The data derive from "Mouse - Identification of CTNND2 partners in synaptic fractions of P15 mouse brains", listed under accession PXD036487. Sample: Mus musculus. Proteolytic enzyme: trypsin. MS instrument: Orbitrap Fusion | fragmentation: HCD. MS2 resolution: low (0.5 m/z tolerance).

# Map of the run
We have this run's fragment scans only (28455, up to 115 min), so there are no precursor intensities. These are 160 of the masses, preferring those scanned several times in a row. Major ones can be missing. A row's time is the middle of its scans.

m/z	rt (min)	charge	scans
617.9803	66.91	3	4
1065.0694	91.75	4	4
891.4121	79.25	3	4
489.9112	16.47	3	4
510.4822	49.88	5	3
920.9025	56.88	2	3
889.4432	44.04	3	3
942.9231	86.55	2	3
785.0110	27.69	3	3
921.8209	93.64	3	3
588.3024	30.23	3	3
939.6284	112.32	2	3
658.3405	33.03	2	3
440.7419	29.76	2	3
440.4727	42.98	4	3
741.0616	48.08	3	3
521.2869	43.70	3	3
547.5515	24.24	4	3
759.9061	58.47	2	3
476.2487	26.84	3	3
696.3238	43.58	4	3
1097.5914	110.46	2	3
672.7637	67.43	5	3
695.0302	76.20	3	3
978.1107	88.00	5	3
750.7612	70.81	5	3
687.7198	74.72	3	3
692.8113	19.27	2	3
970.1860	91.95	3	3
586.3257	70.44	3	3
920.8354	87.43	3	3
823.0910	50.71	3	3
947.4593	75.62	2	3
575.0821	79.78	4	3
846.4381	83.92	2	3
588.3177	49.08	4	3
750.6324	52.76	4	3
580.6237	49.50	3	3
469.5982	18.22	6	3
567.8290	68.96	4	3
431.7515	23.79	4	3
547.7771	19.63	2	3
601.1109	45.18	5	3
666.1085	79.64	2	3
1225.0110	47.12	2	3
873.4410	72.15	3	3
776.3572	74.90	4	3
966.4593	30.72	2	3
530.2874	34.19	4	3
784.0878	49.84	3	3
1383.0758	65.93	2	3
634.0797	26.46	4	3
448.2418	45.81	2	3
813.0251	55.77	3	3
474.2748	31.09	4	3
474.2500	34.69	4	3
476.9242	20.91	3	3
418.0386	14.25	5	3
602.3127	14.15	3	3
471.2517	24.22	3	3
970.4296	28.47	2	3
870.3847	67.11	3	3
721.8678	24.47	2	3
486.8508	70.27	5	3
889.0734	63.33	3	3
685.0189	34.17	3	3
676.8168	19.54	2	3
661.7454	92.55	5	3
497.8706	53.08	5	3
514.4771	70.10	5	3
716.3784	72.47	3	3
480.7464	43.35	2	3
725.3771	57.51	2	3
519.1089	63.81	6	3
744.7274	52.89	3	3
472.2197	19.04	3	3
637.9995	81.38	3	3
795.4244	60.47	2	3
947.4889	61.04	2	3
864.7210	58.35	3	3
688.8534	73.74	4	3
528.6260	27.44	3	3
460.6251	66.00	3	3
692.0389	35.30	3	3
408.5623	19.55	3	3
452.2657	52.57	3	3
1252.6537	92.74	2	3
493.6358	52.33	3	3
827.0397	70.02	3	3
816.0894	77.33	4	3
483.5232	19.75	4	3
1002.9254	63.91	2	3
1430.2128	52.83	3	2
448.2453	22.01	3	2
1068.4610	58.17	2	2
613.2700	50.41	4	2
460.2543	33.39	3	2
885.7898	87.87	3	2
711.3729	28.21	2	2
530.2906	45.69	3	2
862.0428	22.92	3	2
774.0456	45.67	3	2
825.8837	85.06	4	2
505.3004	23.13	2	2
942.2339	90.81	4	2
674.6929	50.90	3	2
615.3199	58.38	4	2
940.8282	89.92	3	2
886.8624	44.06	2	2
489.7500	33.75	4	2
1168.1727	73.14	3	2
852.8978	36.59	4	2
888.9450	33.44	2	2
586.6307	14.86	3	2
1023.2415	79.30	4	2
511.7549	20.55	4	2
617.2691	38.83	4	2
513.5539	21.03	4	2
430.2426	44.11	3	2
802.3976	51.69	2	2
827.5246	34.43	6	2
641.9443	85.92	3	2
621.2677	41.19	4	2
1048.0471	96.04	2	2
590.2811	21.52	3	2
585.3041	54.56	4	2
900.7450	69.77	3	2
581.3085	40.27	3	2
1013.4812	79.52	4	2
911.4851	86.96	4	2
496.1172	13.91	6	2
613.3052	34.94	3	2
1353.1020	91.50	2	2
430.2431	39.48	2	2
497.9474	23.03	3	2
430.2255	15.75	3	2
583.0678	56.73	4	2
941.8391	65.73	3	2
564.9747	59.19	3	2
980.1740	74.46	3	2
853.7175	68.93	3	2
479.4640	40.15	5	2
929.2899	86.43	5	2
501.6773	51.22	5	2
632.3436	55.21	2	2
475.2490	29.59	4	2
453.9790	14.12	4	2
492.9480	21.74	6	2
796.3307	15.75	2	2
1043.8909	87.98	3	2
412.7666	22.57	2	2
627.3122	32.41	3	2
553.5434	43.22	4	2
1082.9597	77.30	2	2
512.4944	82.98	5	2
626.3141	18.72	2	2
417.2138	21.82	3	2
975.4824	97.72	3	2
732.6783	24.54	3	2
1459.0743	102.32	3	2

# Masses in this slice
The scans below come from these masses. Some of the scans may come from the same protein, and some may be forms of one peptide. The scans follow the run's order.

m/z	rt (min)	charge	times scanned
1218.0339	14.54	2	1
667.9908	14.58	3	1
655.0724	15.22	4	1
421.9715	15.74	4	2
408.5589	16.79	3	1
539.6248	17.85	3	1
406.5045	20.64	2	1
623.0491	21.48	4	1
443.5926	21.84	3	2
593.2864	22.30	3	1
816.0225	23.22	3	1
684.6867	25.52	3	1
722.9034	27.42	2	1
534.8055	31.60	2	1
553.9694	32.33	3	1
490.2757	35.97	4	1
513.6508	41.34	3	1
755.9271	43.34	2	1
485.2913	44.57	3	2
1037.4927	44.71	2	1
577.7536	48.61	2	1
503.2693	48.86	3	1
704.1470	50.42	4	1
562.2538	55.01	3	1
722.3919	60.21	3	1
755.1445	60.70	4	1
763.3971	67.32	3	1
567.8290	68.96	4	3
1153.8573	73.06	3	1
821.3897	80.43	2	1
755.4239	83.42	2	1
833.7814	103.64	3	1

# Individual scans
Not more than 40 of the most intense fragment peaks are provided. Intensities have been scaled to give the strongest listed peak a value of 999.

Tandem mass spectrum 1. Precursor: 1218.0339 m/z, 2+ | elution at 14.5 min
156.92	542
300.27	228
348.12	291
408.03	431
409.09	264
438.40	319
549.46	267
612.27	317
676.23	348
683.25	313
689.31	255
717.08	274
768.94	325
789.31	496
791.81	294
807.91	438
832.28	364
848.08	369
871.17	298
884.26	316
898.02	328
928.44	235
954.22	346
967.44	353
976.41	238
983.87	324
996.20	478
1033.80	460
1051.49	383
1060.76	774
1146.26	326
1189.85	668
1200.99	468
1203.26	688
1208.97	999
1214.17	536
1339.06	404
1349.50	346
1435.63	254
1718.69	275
Candidate: GGSGGGGSISGGGYGSGGGSGGRYGSGGGSK - 0.60; alternatively another sequence or form - 0.40
Labelled peaks:
348.12 → y4
549.46 → y7 +GSG
1718.69 → y21
1060.76 → y26^2
1189.85 → y30^2
717.08 → b10
1051.49 → b14
612.27 → b9-H2O
1435.63 → b20-H2O
689.31 → a10
1208.97 → prec-H2O^2

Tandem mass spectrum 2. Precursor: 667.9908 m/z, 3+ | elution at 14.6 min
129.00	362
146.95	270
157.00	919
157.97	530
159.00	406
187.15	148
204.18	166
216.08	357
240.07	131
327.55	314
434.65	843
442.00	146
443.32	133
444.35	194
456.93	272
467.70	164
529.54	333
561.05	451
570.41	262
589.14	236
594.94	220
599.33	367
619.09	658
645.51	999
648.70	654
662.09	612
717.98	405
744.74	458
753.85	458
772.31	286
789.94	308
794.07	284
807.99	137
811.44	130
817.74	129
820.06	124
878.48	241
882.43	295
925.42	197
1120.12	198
Candidate: RPQANSVESEQKEEWGK - 0.90
Labelled peaks:
204.18 → y2 +GK
648.70 → y5 +EEW
561.05 → y9^2
882.43 → b8
442.00 → b8^2
662.09 → prec-H2O^3

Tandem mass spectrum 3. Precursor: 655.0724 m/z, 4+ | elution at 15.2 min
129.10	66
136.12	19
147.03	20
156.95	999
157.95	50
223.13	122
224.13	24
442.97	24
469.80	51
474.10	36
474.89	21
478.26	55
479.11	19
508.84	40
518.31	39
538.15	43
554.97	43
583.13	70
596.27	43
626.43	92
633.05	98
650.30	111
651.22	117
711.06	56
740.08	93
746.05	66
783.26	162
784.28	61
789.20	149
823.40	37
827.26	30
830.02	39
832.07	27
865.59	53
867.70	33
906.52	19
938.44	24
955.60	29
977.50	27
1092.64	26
Candidate: KTARPNSEAPLSGSEDADDSNKLSK - 0.99
Labelled peaks:
147.03 → y1 +K
906.52 → y8
977.50 → y9 +A
1092.64 → y10 +D
783.26 → y15^2
832.07 → y16^2 +P
867.70 → y17^2 +A
442.97 → b8^2
955.60 → b9 +A
478.26 → b9^2
129.10 → y1-H2O
650.30 → b6-H2O
938.44 → b9-NH3

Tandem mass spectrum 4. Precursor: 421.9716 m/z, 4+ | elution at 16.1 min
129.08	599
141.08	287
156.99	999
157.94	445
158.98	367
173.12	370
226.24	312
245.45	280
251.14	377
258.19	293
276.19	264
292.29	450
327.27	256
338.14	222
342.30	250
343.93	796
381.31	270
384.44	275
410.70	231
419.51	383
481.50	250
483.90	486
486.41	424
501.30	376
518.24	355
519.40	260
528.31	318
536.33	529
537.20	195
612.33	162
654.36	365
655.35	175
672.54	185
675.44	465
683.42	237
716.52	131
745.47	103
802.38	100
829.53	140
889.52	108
Candidate: ELRHFISGDEPKEK - 0.99
Labelled peaks:
276.19 → y2 +EK
501.30 → y4 +PK
251.14 → y4^2
745.47 → y6 +DE
802.38 → y7 +G
889.52 → y8 +S
536.33 → b4
683.42 → b5 +F
342.30 → b5^2
528.31 → b9^2
129.08 → y1-H2O
258.19 → y2-H2O
612.33 → y5-H2O
381.31 → b3-H2O
537.20 → b4 isotope

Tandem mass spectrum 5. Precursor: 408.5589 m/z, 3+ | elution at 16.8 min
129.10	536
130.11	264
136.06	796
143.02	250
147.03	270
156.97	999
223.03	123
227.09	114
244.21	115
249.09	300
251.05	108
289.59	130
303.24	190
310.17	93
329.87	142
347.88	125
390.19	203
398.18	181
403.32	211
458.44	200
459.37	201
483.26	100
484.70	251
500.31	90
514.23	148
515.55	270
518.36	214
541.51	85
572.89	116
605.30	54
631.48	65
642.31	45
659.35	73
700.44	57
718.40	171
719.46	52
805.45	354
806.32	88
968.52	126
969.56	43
Candidate: AALYSSIKNEK - 0.99
Labelled peaks:
147.03 → y1 +K
390.19 → y3 +NE
518.36 → y4 +K
631.48 → y5 +I
718.40 → y6 +S
805.45 → y7 +S
403.32 → y7^2
968.52 → y8 +Y
484.70 → y8^2
541.51 → y9^2 +L
143.02 → b2 +AA
129.10 → y1-H2O
500.31 → y4-H2O
700.44 → y6-H2O
136.06 → imm(Y)
719.46 → y6 isotope
806.32 → y7 isotope
969.56 → y8 isotope

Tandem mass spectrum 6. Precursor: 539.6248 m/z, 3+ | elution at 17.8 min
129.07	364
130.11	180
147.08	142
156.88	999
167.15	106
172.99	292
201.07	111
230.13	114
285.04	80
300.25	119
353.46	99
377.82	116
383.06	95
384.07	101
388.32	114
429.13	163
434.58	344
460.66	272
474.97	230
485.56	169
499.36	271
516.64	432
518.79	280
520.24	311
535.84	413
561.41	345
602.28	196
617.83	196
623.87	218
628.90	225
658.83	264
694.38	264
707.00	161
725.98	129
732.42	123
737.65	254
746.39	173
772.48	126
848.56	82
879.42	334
Candidate: TQSVLKDVGAEERGK - 0.80; alternatively another sequence or form - 0.20
Labelled peaks:
147.08 → y1 +K
746.39 → y7
434.58 → y12^3
694.38 → y13^2 +S
230.13 → b2 +TQ
772.48 → b7
129.07 → y1-H2O
535.84 → y10-H2O^2
377.82 → b7-H2O^2

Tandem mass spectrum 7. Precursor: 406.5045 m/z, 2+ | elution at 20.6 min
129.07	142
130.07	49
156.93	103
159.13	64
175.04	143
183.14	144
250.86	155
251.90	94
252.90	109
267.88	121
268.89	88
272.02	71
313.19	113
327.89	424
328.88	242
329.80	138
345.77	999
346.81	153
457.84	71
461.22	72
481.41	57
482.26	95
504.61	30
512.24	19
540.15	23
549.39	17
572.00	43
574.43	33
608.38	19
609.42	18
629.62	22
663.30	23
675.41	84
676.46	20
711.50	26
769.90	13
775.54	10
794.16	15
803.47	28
Candidate: unknown

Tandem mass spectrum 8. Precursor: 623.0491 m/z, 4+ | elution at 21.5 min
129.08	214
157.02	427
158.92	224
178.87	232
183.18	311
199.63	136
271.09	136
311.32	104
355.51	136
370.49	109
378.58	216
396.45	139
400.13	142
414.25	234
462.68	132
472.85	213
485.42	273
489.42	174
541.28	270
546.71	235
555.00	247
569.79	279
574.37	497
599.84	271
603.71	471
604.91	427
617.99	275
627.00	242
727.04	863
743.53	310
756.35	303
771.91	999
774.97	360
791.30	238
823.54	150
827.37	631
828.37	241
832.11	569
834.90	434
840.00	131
Compared with scan 3, the neutral mass is about 128.09 Da lighter. Recurring here: that scan's y16^2. Shifted by that mass, divided by the ion's charge: that scan's b8^2 to 378.58 (b7^2 here), b9 to 827.37 (b8 here), b9^2 to 414.25 (b8^2 here).
Candidate: TARPNSEAPLSGSEDADDSNKLSK - 0.90
Labelled peaks:
791.30 → y7
396.45 → y7^2
489.42 → y9^2 +AD
546.71 → y10^2 +D
727.04 → y14^2
832.11 → y16^2 +PL
555.00 → y16^3
756.35 → b7
378.58 → b7^2
827.37 → b8 +A
414.25 → b8^2
462.68 → b9^2 +P
129.08 → y1-H2O
828.37 → b8 isotope

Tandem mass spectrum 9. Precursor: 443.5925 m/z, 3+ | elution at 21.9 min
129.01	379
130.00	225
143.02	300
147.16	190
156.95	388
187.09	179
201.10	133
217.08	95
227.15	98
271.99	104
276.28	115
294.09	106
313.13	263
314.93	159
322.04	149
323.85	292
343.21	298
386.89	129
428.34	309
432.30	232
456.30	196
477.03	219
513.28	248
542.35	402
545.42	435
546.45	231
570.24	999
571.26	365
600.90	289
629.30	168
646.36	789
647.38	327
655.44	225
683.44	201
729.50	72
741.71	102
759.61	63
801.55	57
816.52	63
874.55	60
Candidate: REGLGGLTLREK - 0.99
Labelled peaks:
147.16 → y1 +K
276.28 → y2 +E
432.30 → y3 +R
545.42 → y4 +L
646.36 → y5 +T
759.61 → y6 +L
816.52 → y7 +G
343.21 → b3 +REG
456.30 → b4 +L
513.28 → b5 +G
570.24 → b6 +G
683.44 → b7 +L
129.01 → a1 or y1-H2O
323.85 → y5^2 or y9-H2O^3
428.34 → a4 or y8-H2O^2
571.26 → b6 isotope
647.38 → y5 isotope

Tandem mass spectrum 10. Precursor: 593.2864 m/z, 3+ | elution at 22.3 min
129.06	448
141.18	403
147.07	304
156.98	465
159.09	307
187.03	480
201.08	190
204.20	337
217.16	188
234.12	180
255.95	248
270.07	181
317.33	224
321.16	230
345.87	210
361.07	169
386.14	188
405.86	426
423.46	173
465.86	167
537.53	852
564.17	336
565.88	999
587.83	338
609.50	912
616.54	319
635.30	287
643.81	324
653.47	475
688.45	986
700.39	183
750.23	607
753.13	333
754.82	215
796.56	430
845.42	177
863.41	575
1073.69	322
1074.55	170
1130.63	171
Candidate: ADSEASSGPLLDDKASSK - 0.99
Labelled peaks:
147.07 → y1 +K
234.12 → y2 +S
321.16 → y3 +S
635.30 → y6 +DKA
750.23 → y7 +D
863.41 → y8 +L
1073.69 → y10 +PL
537.53 → y10^2
1130.63 → y11 +G
565.88 → y11^2
609.50 → y12^2 +S
688.45 → y14^2 +AS
753.13 → y15^2 +E
796.56 → y16^2 +S
187.03 → b2 +AD
129.06 → y1-H2O
217.16 → y2-NH3
386.14 → b4-NH3
159.09 → a2
1074.55 → y10 isotope

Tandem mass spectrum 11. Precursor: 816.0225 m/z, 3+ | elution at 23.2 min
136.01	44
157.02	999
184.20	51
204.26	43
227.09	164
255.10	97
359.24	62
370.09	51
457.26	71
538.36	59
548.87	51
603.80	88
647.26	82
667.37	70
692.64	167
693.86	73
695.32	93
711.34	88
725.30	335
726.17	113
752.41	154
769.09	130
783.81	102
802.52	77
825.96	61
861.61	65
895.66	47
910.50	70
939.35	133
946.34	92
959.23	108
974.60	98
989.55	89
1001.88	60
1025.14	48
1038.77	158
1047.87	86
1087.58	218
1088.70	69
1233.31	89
Candidate: no peptide assigned

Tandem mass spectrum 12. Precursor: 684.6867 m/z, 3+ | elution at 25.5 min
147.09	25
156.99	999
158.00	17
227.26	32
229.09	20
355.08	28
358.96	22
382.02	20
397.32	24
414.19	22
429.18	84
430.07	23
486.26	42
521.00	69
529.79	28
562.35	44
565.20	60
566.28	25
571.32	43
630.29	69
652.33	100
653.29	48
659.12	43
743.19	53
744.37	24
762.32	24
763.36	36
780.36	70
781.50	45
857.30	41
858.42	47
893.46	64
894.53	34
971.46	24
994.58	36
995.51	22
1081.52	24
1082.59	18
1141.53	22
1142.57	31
Candidate: SRPSSDLNNSTLQSPAHLK - 0.99
Labelled peaks:
147.09 → y1 +K
397.32 → y3 +HL
156.99 → y4^3 +A
565.20 → y5 +P
652.33 → y6 +S
780.36 → y7 +Q
893.46 → y8 +L
994.58 → y9 +T
1081.52 → y10 +S
630.29 → b6
743.19 → b7 +L
857.30 → b8 +N
429.18 → b8^2
971.46 → b9 +N
486.26 → b9^2
529.79 → b10^2 +S
762.32 → y7-H2O
763.36 → y7-NH3
1141.53 → b11-H2O
566.28 → y5 isotope
653.29 → y6 isotope
781.50 → y7 isotope
894.53 → y8 isotope
995.51 → y9 isotope
1082.59 → y10 isotope

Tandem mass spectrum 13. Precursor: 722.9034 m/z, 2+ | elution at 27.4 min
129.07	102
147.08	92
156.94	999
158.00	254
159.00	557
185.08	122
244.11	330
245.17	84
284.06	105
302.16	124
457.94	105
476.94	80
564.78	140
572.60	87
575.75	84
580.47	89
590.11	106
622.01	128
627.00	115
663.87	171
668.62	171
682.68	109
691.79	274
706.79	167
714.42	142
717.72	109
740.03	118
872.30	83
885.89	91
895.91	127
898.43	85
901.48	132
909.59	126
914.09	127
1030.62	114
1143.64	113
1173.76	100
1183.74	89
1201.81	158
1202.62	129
Candidate: TTVIEGRITETPK - 0.98
Labelled peaks:
147.08 → y1 +K
244.11 → y2 +P
901.48 → y8
1030.62 → y9 +E
1143.64 → y10 +I
572.60 → y10^2
622.01 → y11^2 +V
302.16 → b3 +TTV
129.07 → y1-H2O
185.08 → b2-H2O
284.06 → b3-H2O

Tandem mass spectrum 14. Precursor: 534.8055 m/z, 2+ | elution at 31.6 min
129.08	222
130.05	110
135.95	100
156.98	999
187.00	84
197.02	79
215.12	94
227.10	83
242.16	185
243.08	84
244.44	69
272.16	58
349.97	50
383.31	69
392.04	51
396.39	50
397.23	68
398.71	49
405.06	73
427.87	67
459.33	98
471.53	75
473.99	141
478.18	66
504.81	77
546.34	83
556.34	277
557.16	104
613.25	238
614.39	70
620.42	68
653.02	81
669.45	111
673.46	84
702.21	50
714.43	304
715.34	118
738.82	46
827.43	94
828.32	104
Candidate: GAILTGPPGTGK - 0.98
Labelled peaks:
459.33 → y5
556.34 → y6 +P
613.25 → y7 +G
714.43 → y8 +T
827.43 → y9 +L
129.08 → b2 +GA
242.16 → b3 +I
557.16 → y6 isotope
614.39 → y7 isotope
715.34 → y8 isotope

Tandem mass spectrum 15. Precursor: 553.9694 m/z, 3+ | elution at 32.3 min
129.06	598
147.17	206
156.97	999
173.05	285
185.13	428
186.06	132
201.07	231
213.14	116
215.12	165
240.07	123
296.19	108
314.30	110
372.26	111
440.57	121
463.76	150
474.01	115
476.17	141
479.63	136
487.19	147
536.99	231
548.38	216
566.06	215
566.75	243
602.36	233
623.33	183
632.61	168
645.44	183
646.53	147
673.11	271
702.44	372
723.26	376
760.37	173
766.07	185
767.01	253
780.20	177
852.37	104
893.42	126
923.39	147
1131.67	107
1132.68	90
Candidate: KELSAEELSQRLEK - 0.90
Labelled peaks:
147.17 → y1 +K
673.11 → y5
760.37 → y6 +S
1131.67 → y9 +EEL
566.75 → y9^2
645.44 → y11^2 +SA
129.06 → y1-H2O
240.07 → b2-H2O
1132.68 → y9 isotope

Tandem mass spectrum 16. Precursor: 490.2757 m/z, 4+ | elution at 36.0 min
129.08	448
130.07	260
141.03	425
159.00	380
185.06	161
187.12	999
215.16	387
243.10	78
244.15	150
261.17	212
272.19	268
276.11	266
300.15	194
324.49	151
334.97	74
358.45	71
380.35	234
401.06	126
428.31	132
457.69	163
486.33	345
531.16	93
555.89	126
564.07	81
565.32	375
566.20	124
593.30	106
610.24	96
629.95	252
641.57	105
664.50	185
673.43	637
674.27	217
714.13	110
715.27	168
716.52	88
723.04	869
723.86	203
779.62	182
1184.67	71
Candidate: LWTLVSEQTRVNAAKNK - 0.99
Labelled peaks:
261.17 → y2 +NK
531.16 → y5 +AAK
334.97 → y9^3
565.32 → y10^2 +Q
629.95 → y11^2 +E
673.43 → y12^2 +S
723.04 → y13^2 +V
779.62 → y14^2 +L
300.15 → b2 +LW
401.06 → b3 +T
129.08 → y1-H2O
243.10 → y2-H2O
244.15 → y2-NH3
664.50 → y12-H2O^2
272.19 → a2
714.13 → y13-H2O^2 or b12^2
159.00 → imm(W)

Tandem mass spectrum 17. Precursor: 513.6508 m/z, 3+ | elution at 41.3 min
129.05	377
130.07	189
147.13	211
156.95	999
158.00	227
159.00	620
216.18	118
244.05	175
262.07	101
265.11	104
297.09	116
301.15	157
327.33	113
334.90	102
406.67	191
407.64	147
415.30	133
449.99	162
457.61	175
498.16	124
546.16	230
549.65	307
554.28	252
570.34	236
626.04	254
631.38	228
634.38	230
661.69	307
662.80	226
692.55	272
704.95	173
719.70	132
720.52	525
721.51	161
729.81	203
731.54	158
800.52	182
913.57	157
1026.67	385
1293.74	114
Candidate: VGDQILLAIRGQKK - 0.99
Labelled peaks:
147.13 → y1 +K
800.52 → y7
913.57 → y8 +L
457.61 → y8^2
1026.67 → y9 +L
570.34 → y10^2 +I
634.38 → y11^2 +Q
720.52 → y13^2 +GD
156.95 → b2 +VG
244.05 → a3
129.05 → a2 or y1-H2O

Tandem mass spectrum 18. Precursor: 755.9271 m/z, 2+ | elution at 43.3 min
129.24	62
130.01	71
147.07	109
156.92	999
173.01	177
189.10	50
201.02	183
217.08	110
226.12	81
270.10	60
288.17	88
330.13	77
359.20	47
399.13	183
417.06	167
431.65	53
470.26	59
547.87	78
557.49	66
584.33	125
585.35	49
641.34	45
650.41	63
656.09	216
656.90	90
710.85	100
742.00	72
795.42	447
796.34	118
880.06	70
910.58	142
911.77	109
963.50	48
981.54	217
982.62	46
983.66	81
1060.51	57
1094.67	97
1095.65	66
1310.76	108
Candidate: SLSELADPNPKVIK - 0.99
Labelled peaks:
147.07 → y1 +K
359.20 → y3 +VI
584.33 → y5 +PK
795.42 → y7 +PN
910.58 → y8 +D
981.54 → y9 +A
1094.67 → y10 +L
547.87 → y10^2
1310.76 → y12 +SE
656.09 → y12^2
201.02 → b2 +SL
288.17 → b3 +S
417.06 → b4 +E
129.24 → y1-H2O
130.01 → y1-NH3
470.26 → y4-NH3
963.50 → y9-H2O
270.10 → b3-H2O
399.13 → b4-H2O
173.01 → a2
585.35 → y5 isotope
796.34 → y7 isotope
982.62 → y9 isotope
1095.65 → y10 isotope

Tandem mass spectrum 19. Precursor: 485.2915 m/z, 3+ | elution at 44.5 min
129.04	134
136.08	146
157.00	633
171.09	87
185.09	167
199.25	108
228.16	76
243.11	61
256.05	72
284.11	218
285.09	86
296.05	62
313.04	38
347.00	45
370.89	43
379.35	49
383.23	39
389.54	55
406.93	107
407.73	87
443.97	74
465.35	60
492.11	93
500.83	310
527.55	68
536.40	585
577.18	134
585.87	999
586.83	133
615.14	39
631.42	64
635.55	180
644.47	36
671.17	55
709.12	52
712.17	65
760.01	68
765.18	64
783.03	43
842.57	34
Candidate: [Acetyl]-AAVVAATALKGRGAR - 0.99
Labelled peaks:
644.47 → y6
379.35 → y7^2 +L
465.35 → y9^2 +TA
500.83 → y10^2 +A
536.40 → y11^2 +A
585.87 → y12^2 +V
635.55 → y13^2 +V
671.17 → y14^2 +A
185.09 → b2 +[Acetyl]-AA
284.11 → b3 +V
383.23 → b4 +V
228.16 → y2-H2O
631.42 → b14-H2O^2
157.00 → a2
256.05 → a3
492.11 → y10-H2O^2 or y10-NH3^2
577.18 → y12-H2O^2 or y12-NH3^2

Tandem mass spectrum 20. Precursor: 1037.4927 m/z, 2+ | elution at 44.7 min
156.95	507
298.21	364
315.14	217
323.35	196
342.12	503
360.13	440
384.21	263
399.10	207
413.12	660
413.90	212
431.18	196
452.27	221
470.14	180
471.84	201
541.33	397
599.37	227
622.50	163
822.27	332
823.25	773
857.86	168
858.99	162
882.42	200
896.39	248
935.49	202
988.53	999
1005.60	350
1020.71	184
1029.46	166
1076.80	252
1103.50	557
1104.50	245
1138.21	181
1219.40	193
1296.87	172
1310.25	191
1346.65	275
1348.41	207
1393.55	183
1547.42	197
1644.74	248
Candidate: none found

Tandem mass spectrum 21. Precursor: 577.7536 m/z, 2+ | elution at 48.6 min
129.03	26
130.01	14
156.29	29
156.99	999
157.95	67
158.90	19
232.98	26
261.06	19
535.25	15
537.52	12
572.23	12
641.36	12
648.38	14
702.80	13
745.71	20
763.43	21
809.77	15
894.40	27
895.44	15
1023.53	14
Candidate: MEMDLTMQR - 0.90
Labelled peaks:
763.43 → y6
894.40 → y7 +M
261.06 → b2 +ME
156.99 → y1-H2O
232.98 → a2
895.44 → y7 isotope

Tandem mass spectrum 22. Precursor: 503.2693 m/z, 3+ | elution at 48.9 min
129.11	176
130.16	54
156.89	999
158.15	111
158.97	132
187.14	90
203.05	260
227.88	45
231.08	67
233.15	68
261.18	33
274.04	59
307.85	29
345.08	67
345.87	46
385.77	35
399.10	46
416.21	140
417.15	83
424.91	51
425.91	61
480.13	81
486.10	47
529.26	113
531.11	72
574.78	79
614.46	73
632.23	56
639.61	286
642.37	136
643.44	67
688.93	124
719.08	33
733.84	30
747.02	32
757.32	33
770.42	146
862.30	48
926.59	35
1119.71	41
Candidate: MVSADAYKIIPGSR - 0.99
Labelled peaks:
416.21 → y4
529.26 → y5 +I
642.37 → y6 +I
770.42 → y7 +K
385.77 → y7^2
1119.71 → y10 +DAY
639.61 → y12^2 +SA
688.93 → y13^2 +V
231.08 → b2 +MV
156.89 → y1-H2O
158.15 → y1-NH3
399.10 → y4-NH3
486.10 → b5-H2O
203.05 → a2
643.44 → y6 isotope

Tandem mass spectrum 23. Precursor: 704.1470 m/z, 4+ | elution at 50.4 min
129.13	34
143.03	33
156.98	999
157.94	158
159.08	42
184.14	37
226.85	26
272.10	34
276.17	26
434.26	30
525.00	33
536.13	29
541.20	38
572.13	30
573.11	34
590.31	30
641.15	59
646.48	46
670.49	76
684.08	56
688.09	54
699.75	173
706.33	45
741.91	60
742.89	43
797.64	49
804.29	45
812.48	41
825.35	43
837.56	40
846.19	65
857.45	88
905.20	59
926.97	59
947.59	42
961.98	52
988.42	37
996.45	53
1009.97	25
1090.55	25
Candidate: no peptide assigned

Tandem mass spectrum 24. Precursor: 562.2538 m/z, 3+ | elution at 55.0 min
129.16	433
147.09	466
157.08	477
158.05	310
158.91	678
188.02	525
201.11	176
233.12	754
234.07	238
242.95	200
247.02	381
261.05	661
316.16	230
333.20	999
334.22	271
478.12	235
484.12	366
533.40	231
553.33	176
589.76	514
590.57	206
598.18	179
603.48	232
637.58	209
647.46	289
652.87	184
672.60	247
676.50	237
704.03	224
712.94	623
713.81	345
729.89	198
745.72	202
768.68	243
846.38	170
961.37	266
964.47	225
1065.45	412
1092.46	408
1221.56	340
Candidate: MEMDLTMQRTDWK - 0.99
Labelled peaks:
147.09 → y1 +K
333.20 → y2 +W
964.47 → y7
1065.45 → y8 +T
533.40 → y8^2
589.76 → y9^2 +L
647.46 → y10^2 +D
712.94 → y11^2 +M
261.05 → b2 +ME
129.16 → y1-H2O
316.16 → y2-NH3
704.03 → y11-H2O^2
242.95 → b2-H2O
233.12 → a2
158.91 → imm(W)

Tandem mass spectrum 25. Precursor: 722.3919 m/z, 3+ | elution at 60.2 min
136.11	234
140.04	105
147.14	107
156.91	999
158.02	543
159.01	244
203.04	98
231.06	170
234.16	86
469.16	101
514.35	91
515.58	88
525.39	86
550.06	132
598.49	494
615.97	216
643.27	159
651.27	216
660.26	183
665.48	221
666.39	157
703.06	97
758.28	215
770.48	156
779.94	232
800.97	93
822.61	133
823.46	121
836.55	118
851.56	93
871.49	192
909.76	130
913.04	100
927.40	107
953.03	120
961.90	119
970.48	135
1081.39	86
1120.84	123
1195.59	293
Candidate: GHFSSLELVPPSTLTTTHLK - 0.85; alternatively another sequence or form - 0.15
Labelled peaks:
147.14 → y1 +K
550.06 → y10^2
1195.59 → y11 +P
598.49 → y11^2
758.28 → b7
871.49 → b8 +L
970.48 → b9 +V
525.39 → b10-H2O^2

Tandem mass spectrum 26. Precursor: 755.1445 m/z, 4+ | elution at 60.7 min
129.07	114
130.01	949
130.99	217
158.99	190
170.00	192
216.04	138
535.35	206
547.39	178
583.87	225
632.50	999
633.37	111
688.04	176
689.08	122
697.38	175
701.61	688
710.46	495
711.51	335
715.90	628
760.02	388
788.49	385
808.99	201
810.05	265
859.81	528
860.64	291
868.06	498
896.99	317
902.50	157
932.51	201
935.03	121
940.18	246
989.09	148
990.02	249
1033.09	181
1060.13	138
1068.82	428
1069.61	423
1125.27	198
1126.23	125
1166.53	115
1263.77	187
Candidate: SAGPQSQLLASVIAEKSRSPSTESQLMSK - 0.90
Labelled peaks:
940.18 → y17^2
990.02 → y18^2 +V
1033.09 → y19^2 +S
1068.82 → y20^2 +A
1125.27 → y21^2 +L
788.49 → y22^3 +L
859.81 → y24^3 +SQ
902.50 → y25^3 +Q
935.03 → y26^3 +P
158.99 → b2 +SA
216.04 → b3 +G
129.07 → y1-H2O

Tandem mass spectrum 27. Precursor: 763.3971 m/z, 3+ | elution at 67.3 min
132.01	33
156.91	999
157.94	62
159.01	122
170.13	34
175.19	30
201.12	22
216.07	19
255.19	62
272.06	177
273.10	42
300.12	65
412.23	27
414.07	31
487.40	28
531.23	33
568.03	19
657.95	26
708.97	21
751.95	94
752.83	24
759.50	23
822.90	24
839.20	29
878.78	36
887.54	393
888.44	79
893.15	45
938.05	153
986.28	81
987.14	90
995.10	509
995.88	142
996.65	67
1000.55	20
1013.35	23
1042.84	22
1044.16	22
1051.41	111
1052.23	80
Candidate: WLNTPNTYLRVNVADEVQR - 0.90
Labelled peaks:
175.19 → y1 +R
531.23 → y4 +EVQ
839.20 → y14^2
887.54 → y15^2 +P
938.05 → y16^2 +T
995.10 → y17^2 +N
1051.41 → y18^2 +L
300.12 → b2 +WL
414.07 → b3 +N
156.91 → y1-H2O
272.06 → a2
986.28 → y17-H2O^2 or y17-NH3^2
159.01 → imm(W)

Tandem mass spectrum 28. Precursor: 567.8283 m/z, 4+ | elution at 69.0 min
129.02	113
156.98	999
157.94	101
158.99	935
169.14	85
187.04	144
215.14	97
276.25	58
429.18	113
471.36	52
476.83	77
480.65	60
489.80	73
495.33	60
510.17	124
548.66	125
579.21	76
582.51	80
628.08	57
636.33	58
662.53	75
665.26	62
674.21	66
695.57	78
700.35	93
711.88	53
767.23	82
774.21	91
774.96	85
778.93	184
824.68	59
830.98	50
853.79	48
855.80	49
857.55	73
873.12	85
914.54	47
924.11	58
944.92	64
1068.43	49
Candidate: TLLPVPTFENVSIPERSKLK - 0.90
Labelled peaks:
857.55 → y7
429.18 → y7^2
579.21 → y10^2 +VSI
700.35 → y12^2 +EN
774.21 → y13^2 +F
824.68 → y14^2 +T
873.12 → y15^2 +P
582.51 → y15^3
215.14 → b2 +TL
129.02 → y1-H2O
187.04 → a2

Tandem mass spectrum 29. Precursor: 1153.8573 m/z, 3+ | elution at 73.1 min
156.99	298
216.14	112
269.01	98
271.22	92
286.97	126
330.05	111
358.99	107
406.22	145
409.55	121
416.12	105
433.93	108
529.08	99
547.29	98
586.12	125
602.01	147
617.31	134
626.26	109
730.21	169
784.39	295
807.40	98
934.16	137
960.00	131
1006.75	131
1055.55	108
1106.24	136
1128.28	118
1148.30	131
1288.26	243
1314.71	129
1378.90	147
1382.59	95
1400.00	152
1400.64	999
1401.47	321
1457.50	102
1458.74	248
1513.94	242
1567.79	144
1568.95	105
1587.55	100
Candidate: AGSAFLNPEGDSSTEAENDPQLTFYTDPSRSR - 0.90
Labelled peaks:
602.01 → y5
358.99 → y6^2 +D
409.55 → y7^2 +T
1567.79 → y13
784.39 → y13^2
1400.00 → y25^2
1457.50 → y26^2 +N
1513.94 → y27^2 +L
1587.55 → y28^2 +F
216.14 → b3 +AGS
286.97 → b4 +A
433.93 → b5 +F
547.29 → b6 +L
617.31 → b13^2
156.99 → y1-H2O
269.01 → b4-H2O
416.12 → b5-H2O
529.08 → b6-H2O
730.21 → a8
1128.28 → y9 or b12-H2O
1568.95 → y13 isotope

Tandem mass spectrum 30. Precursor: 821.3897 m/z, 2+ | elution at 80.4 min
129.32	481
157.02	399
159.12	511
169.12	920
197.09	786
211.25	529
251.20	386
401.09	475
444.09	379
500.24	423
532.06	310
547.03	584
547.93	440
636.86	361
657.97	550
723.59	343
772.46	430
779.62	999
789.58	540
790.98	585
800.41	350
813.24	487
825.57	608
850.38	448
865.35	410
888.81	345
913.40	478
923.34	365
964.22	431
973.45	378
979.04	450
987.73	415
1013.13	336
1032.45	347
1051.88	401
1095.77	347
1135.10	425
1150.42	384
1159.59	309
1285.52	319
Candidate: LYSAGAGGDAGAHGGPQR - 0.60; alternatively another sequence or form - 0.40
Labelled peaks:
779.62 → y8
850.38 → y9 +A
1150.42 → y13
157.02 → y1-H2O
973.45 → b12-H2O

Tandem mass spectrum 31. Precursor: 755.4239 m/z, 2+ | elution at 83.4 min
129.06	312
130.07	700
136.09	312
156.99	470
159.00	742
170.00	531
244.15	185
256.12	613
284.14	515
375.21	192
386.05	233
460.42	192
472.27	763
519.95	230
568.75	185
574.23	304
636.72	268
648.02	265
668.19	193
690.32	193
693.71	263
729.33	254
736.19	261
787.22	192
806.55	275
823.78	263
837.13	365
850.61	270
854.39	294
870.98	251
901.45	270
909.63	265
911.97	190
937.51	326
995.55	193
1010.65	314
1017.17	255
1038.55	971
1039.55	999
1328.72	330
Candidate: QTSPGKGLAPTPVTR - 0.95
Labelled peaks:
375.21 → y3 +VTR
472.27 → y4 +P
854.39 → y8
1039.55 → y10 +KG
937.51 → b10
1038.55 → b11 +T
519.95 → b11^2
460.42 → b10-H2O^2

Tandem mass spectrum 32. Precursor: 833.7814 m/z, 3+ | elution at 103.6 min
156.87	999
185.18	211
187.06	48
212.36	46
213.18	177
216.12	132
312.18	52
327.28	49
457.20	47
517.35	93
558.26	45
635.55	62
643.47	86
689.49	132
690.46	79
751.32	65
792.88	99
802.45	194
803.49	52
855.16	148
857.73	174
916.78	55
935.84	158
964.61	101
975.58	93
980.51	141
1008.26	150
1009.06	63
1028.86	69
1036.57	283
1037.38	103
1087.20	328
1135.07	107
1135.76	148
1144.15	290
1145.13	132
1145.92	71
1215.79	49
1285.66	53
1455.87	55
Candidate: VLNTGSDVEEAVADALLLGDIRTK - 0.99
Labelled peaks:
517.35 → y4
689.49 → y6 +GD
802.45 → y7 +L
1028.86 → y9 +LL
1455.87 → y14
857.73 → y16^2 +EE
964.61 → y18^2 +DV
1008.26 → y19^2 +S
1036.57 → y20^2 +G
1087.20 → y21^2 +T
1144.15 → y22^2 +N
213.18 → b2 +VL
327.28 → b3 +N
558.26 → b11^2
1135.07 → y22-H2O^2
185.18 → a2
457.20 → a5
643.47 → y12^2 or b13^2
792.88 → b16^2 or y15^2
803.49 → y7 isotope

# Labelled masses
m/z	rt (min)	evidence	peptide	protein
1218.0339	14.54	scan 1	GGSGGGGSISGGGYGSGGGSGGRYGSGGGSK (uncertain)	KRT2 of Homo sapiens (or a close relative), a contaminant, if the peptide is right
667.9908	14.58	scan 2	RPQANSVESEQKEEWGK	Mark1
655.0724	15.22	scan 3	KTARPNSEAPLSGSEDADDSNKLSK	Eif5b
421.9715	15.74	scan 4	ELRHFISGDEPKEK	Cnp
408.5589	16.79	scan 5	AALYSSIKNEK	a variant or close relative of Psd
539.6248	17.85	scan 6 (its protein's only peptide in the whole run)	TQSVLKDVGAEERGK (uncertain)	Ndufv3, if the peptide is right (rests on one peptide)
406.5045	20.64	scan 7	unassigned	-
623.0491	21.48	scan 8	TARPNSEAPLSGSEDADDSNKLSK	Eif5b
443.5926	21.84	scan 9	REGLGGLTLREK	Mast1
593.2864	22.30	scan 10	ADSEASSGPLLDDKASSK	Srgap3
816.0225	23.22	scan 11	unassigned	-
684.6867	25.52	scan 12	SRPSSDLNNSTLQSPAHLK	Mark1
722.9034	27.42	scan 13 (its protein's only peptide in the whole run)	TTVIEGRITETPK	Mrps18a (rests on one peptide)
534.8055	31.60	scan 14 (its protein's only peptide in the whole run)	GAILTGPPGTGK	Afg3l2 (rests on one peptide)
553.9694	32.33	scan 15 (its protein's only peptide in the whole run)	KELSAEELSQRLEK	Eif4g3 (rests on one peptide)
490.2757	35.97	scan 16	LWTLVSEQTRVNAAKNK	Rpl27a
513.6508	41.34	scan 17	VGDQILLAIRGQKK	Mrpl14
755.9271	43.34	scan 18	SLSELADPNPKVIK	Psd
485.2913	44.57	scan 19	[Acetyl]-AAVVAATALKGRGAR	Pnkd
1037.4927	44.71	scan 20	unassigned	-
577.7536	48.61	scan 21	MEMDLTMQR	Trim21
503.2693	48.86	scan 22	MVSADAYKIIPGSR	Cnp
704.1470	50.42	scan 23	unassigned	-
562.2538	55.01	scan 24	MEMDLTMQRTDWK	Trim21
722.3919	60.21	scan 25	GHFSSLELVPPSTLTTTHLK	Macf1
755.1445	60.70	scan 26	SAGPQSQLLASVIAEKSRSPSTESQLMSK	Add2
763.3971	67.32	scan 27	WLNTPNTYLRVNVADEVQR	Add2
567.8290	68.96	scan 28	TLLPVPTFENVSIPERSKLK	Mrpl16
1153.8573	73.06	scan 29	AGSAFLNPEGDSSTEAENDPQLTFYTDPSRSR	Astn1
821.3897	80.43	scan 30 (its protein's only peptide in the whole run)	LYSAGAGGDAGAHGGPQR (uncertain)	Grik5, if the peptide is right (rests on one peptide)
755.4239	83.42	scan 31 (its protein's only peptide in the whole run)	QTSPGKGLAPTPVTR	Lats2 (rests on one peptide)
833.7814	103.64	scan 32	VLNTGSDVEEAVADALLLGDIRTK	Clasp2

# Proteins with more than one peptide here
- Scans 2 and 12: 2 peptides of Serine/threonine-protein kinase MARK1 (Mark1, Q8VHJ5). These scans cover residues 390-408 and 439-455 of its 795 residues.
- Scans 3 and 8: 2 peptides of Eukaryotic translation initiation factor 5B (Eif5b, Q05D44). These scans cover residues 126-150 of its 1216 residues.
- Scans 4 and 22: 2 peptides of 2',3'-cyclic-nucleotide 3'-phosphodiesterase (Cnp, P16330). These scans cover residues 80-93 and 221-234 of its 420 residues.
- Scans 5 and 18: 2 peptides of PH and SEC7 domain-containing protein 1 (Psd, Q5DTT2) or of its close relatives.
- Scans 21 and 24: 2 peptides of E3 ubiquitin-protein ligase TRIM21 (Trim21, Q62191). These scans cover residues 160-172 of its 470 residues.
- Scans 26 and 27: 2 peptides of Beta-adducin (Add2, Q9QYB8). These scans cover residues 433-451 and 512-540 of its 725 residues.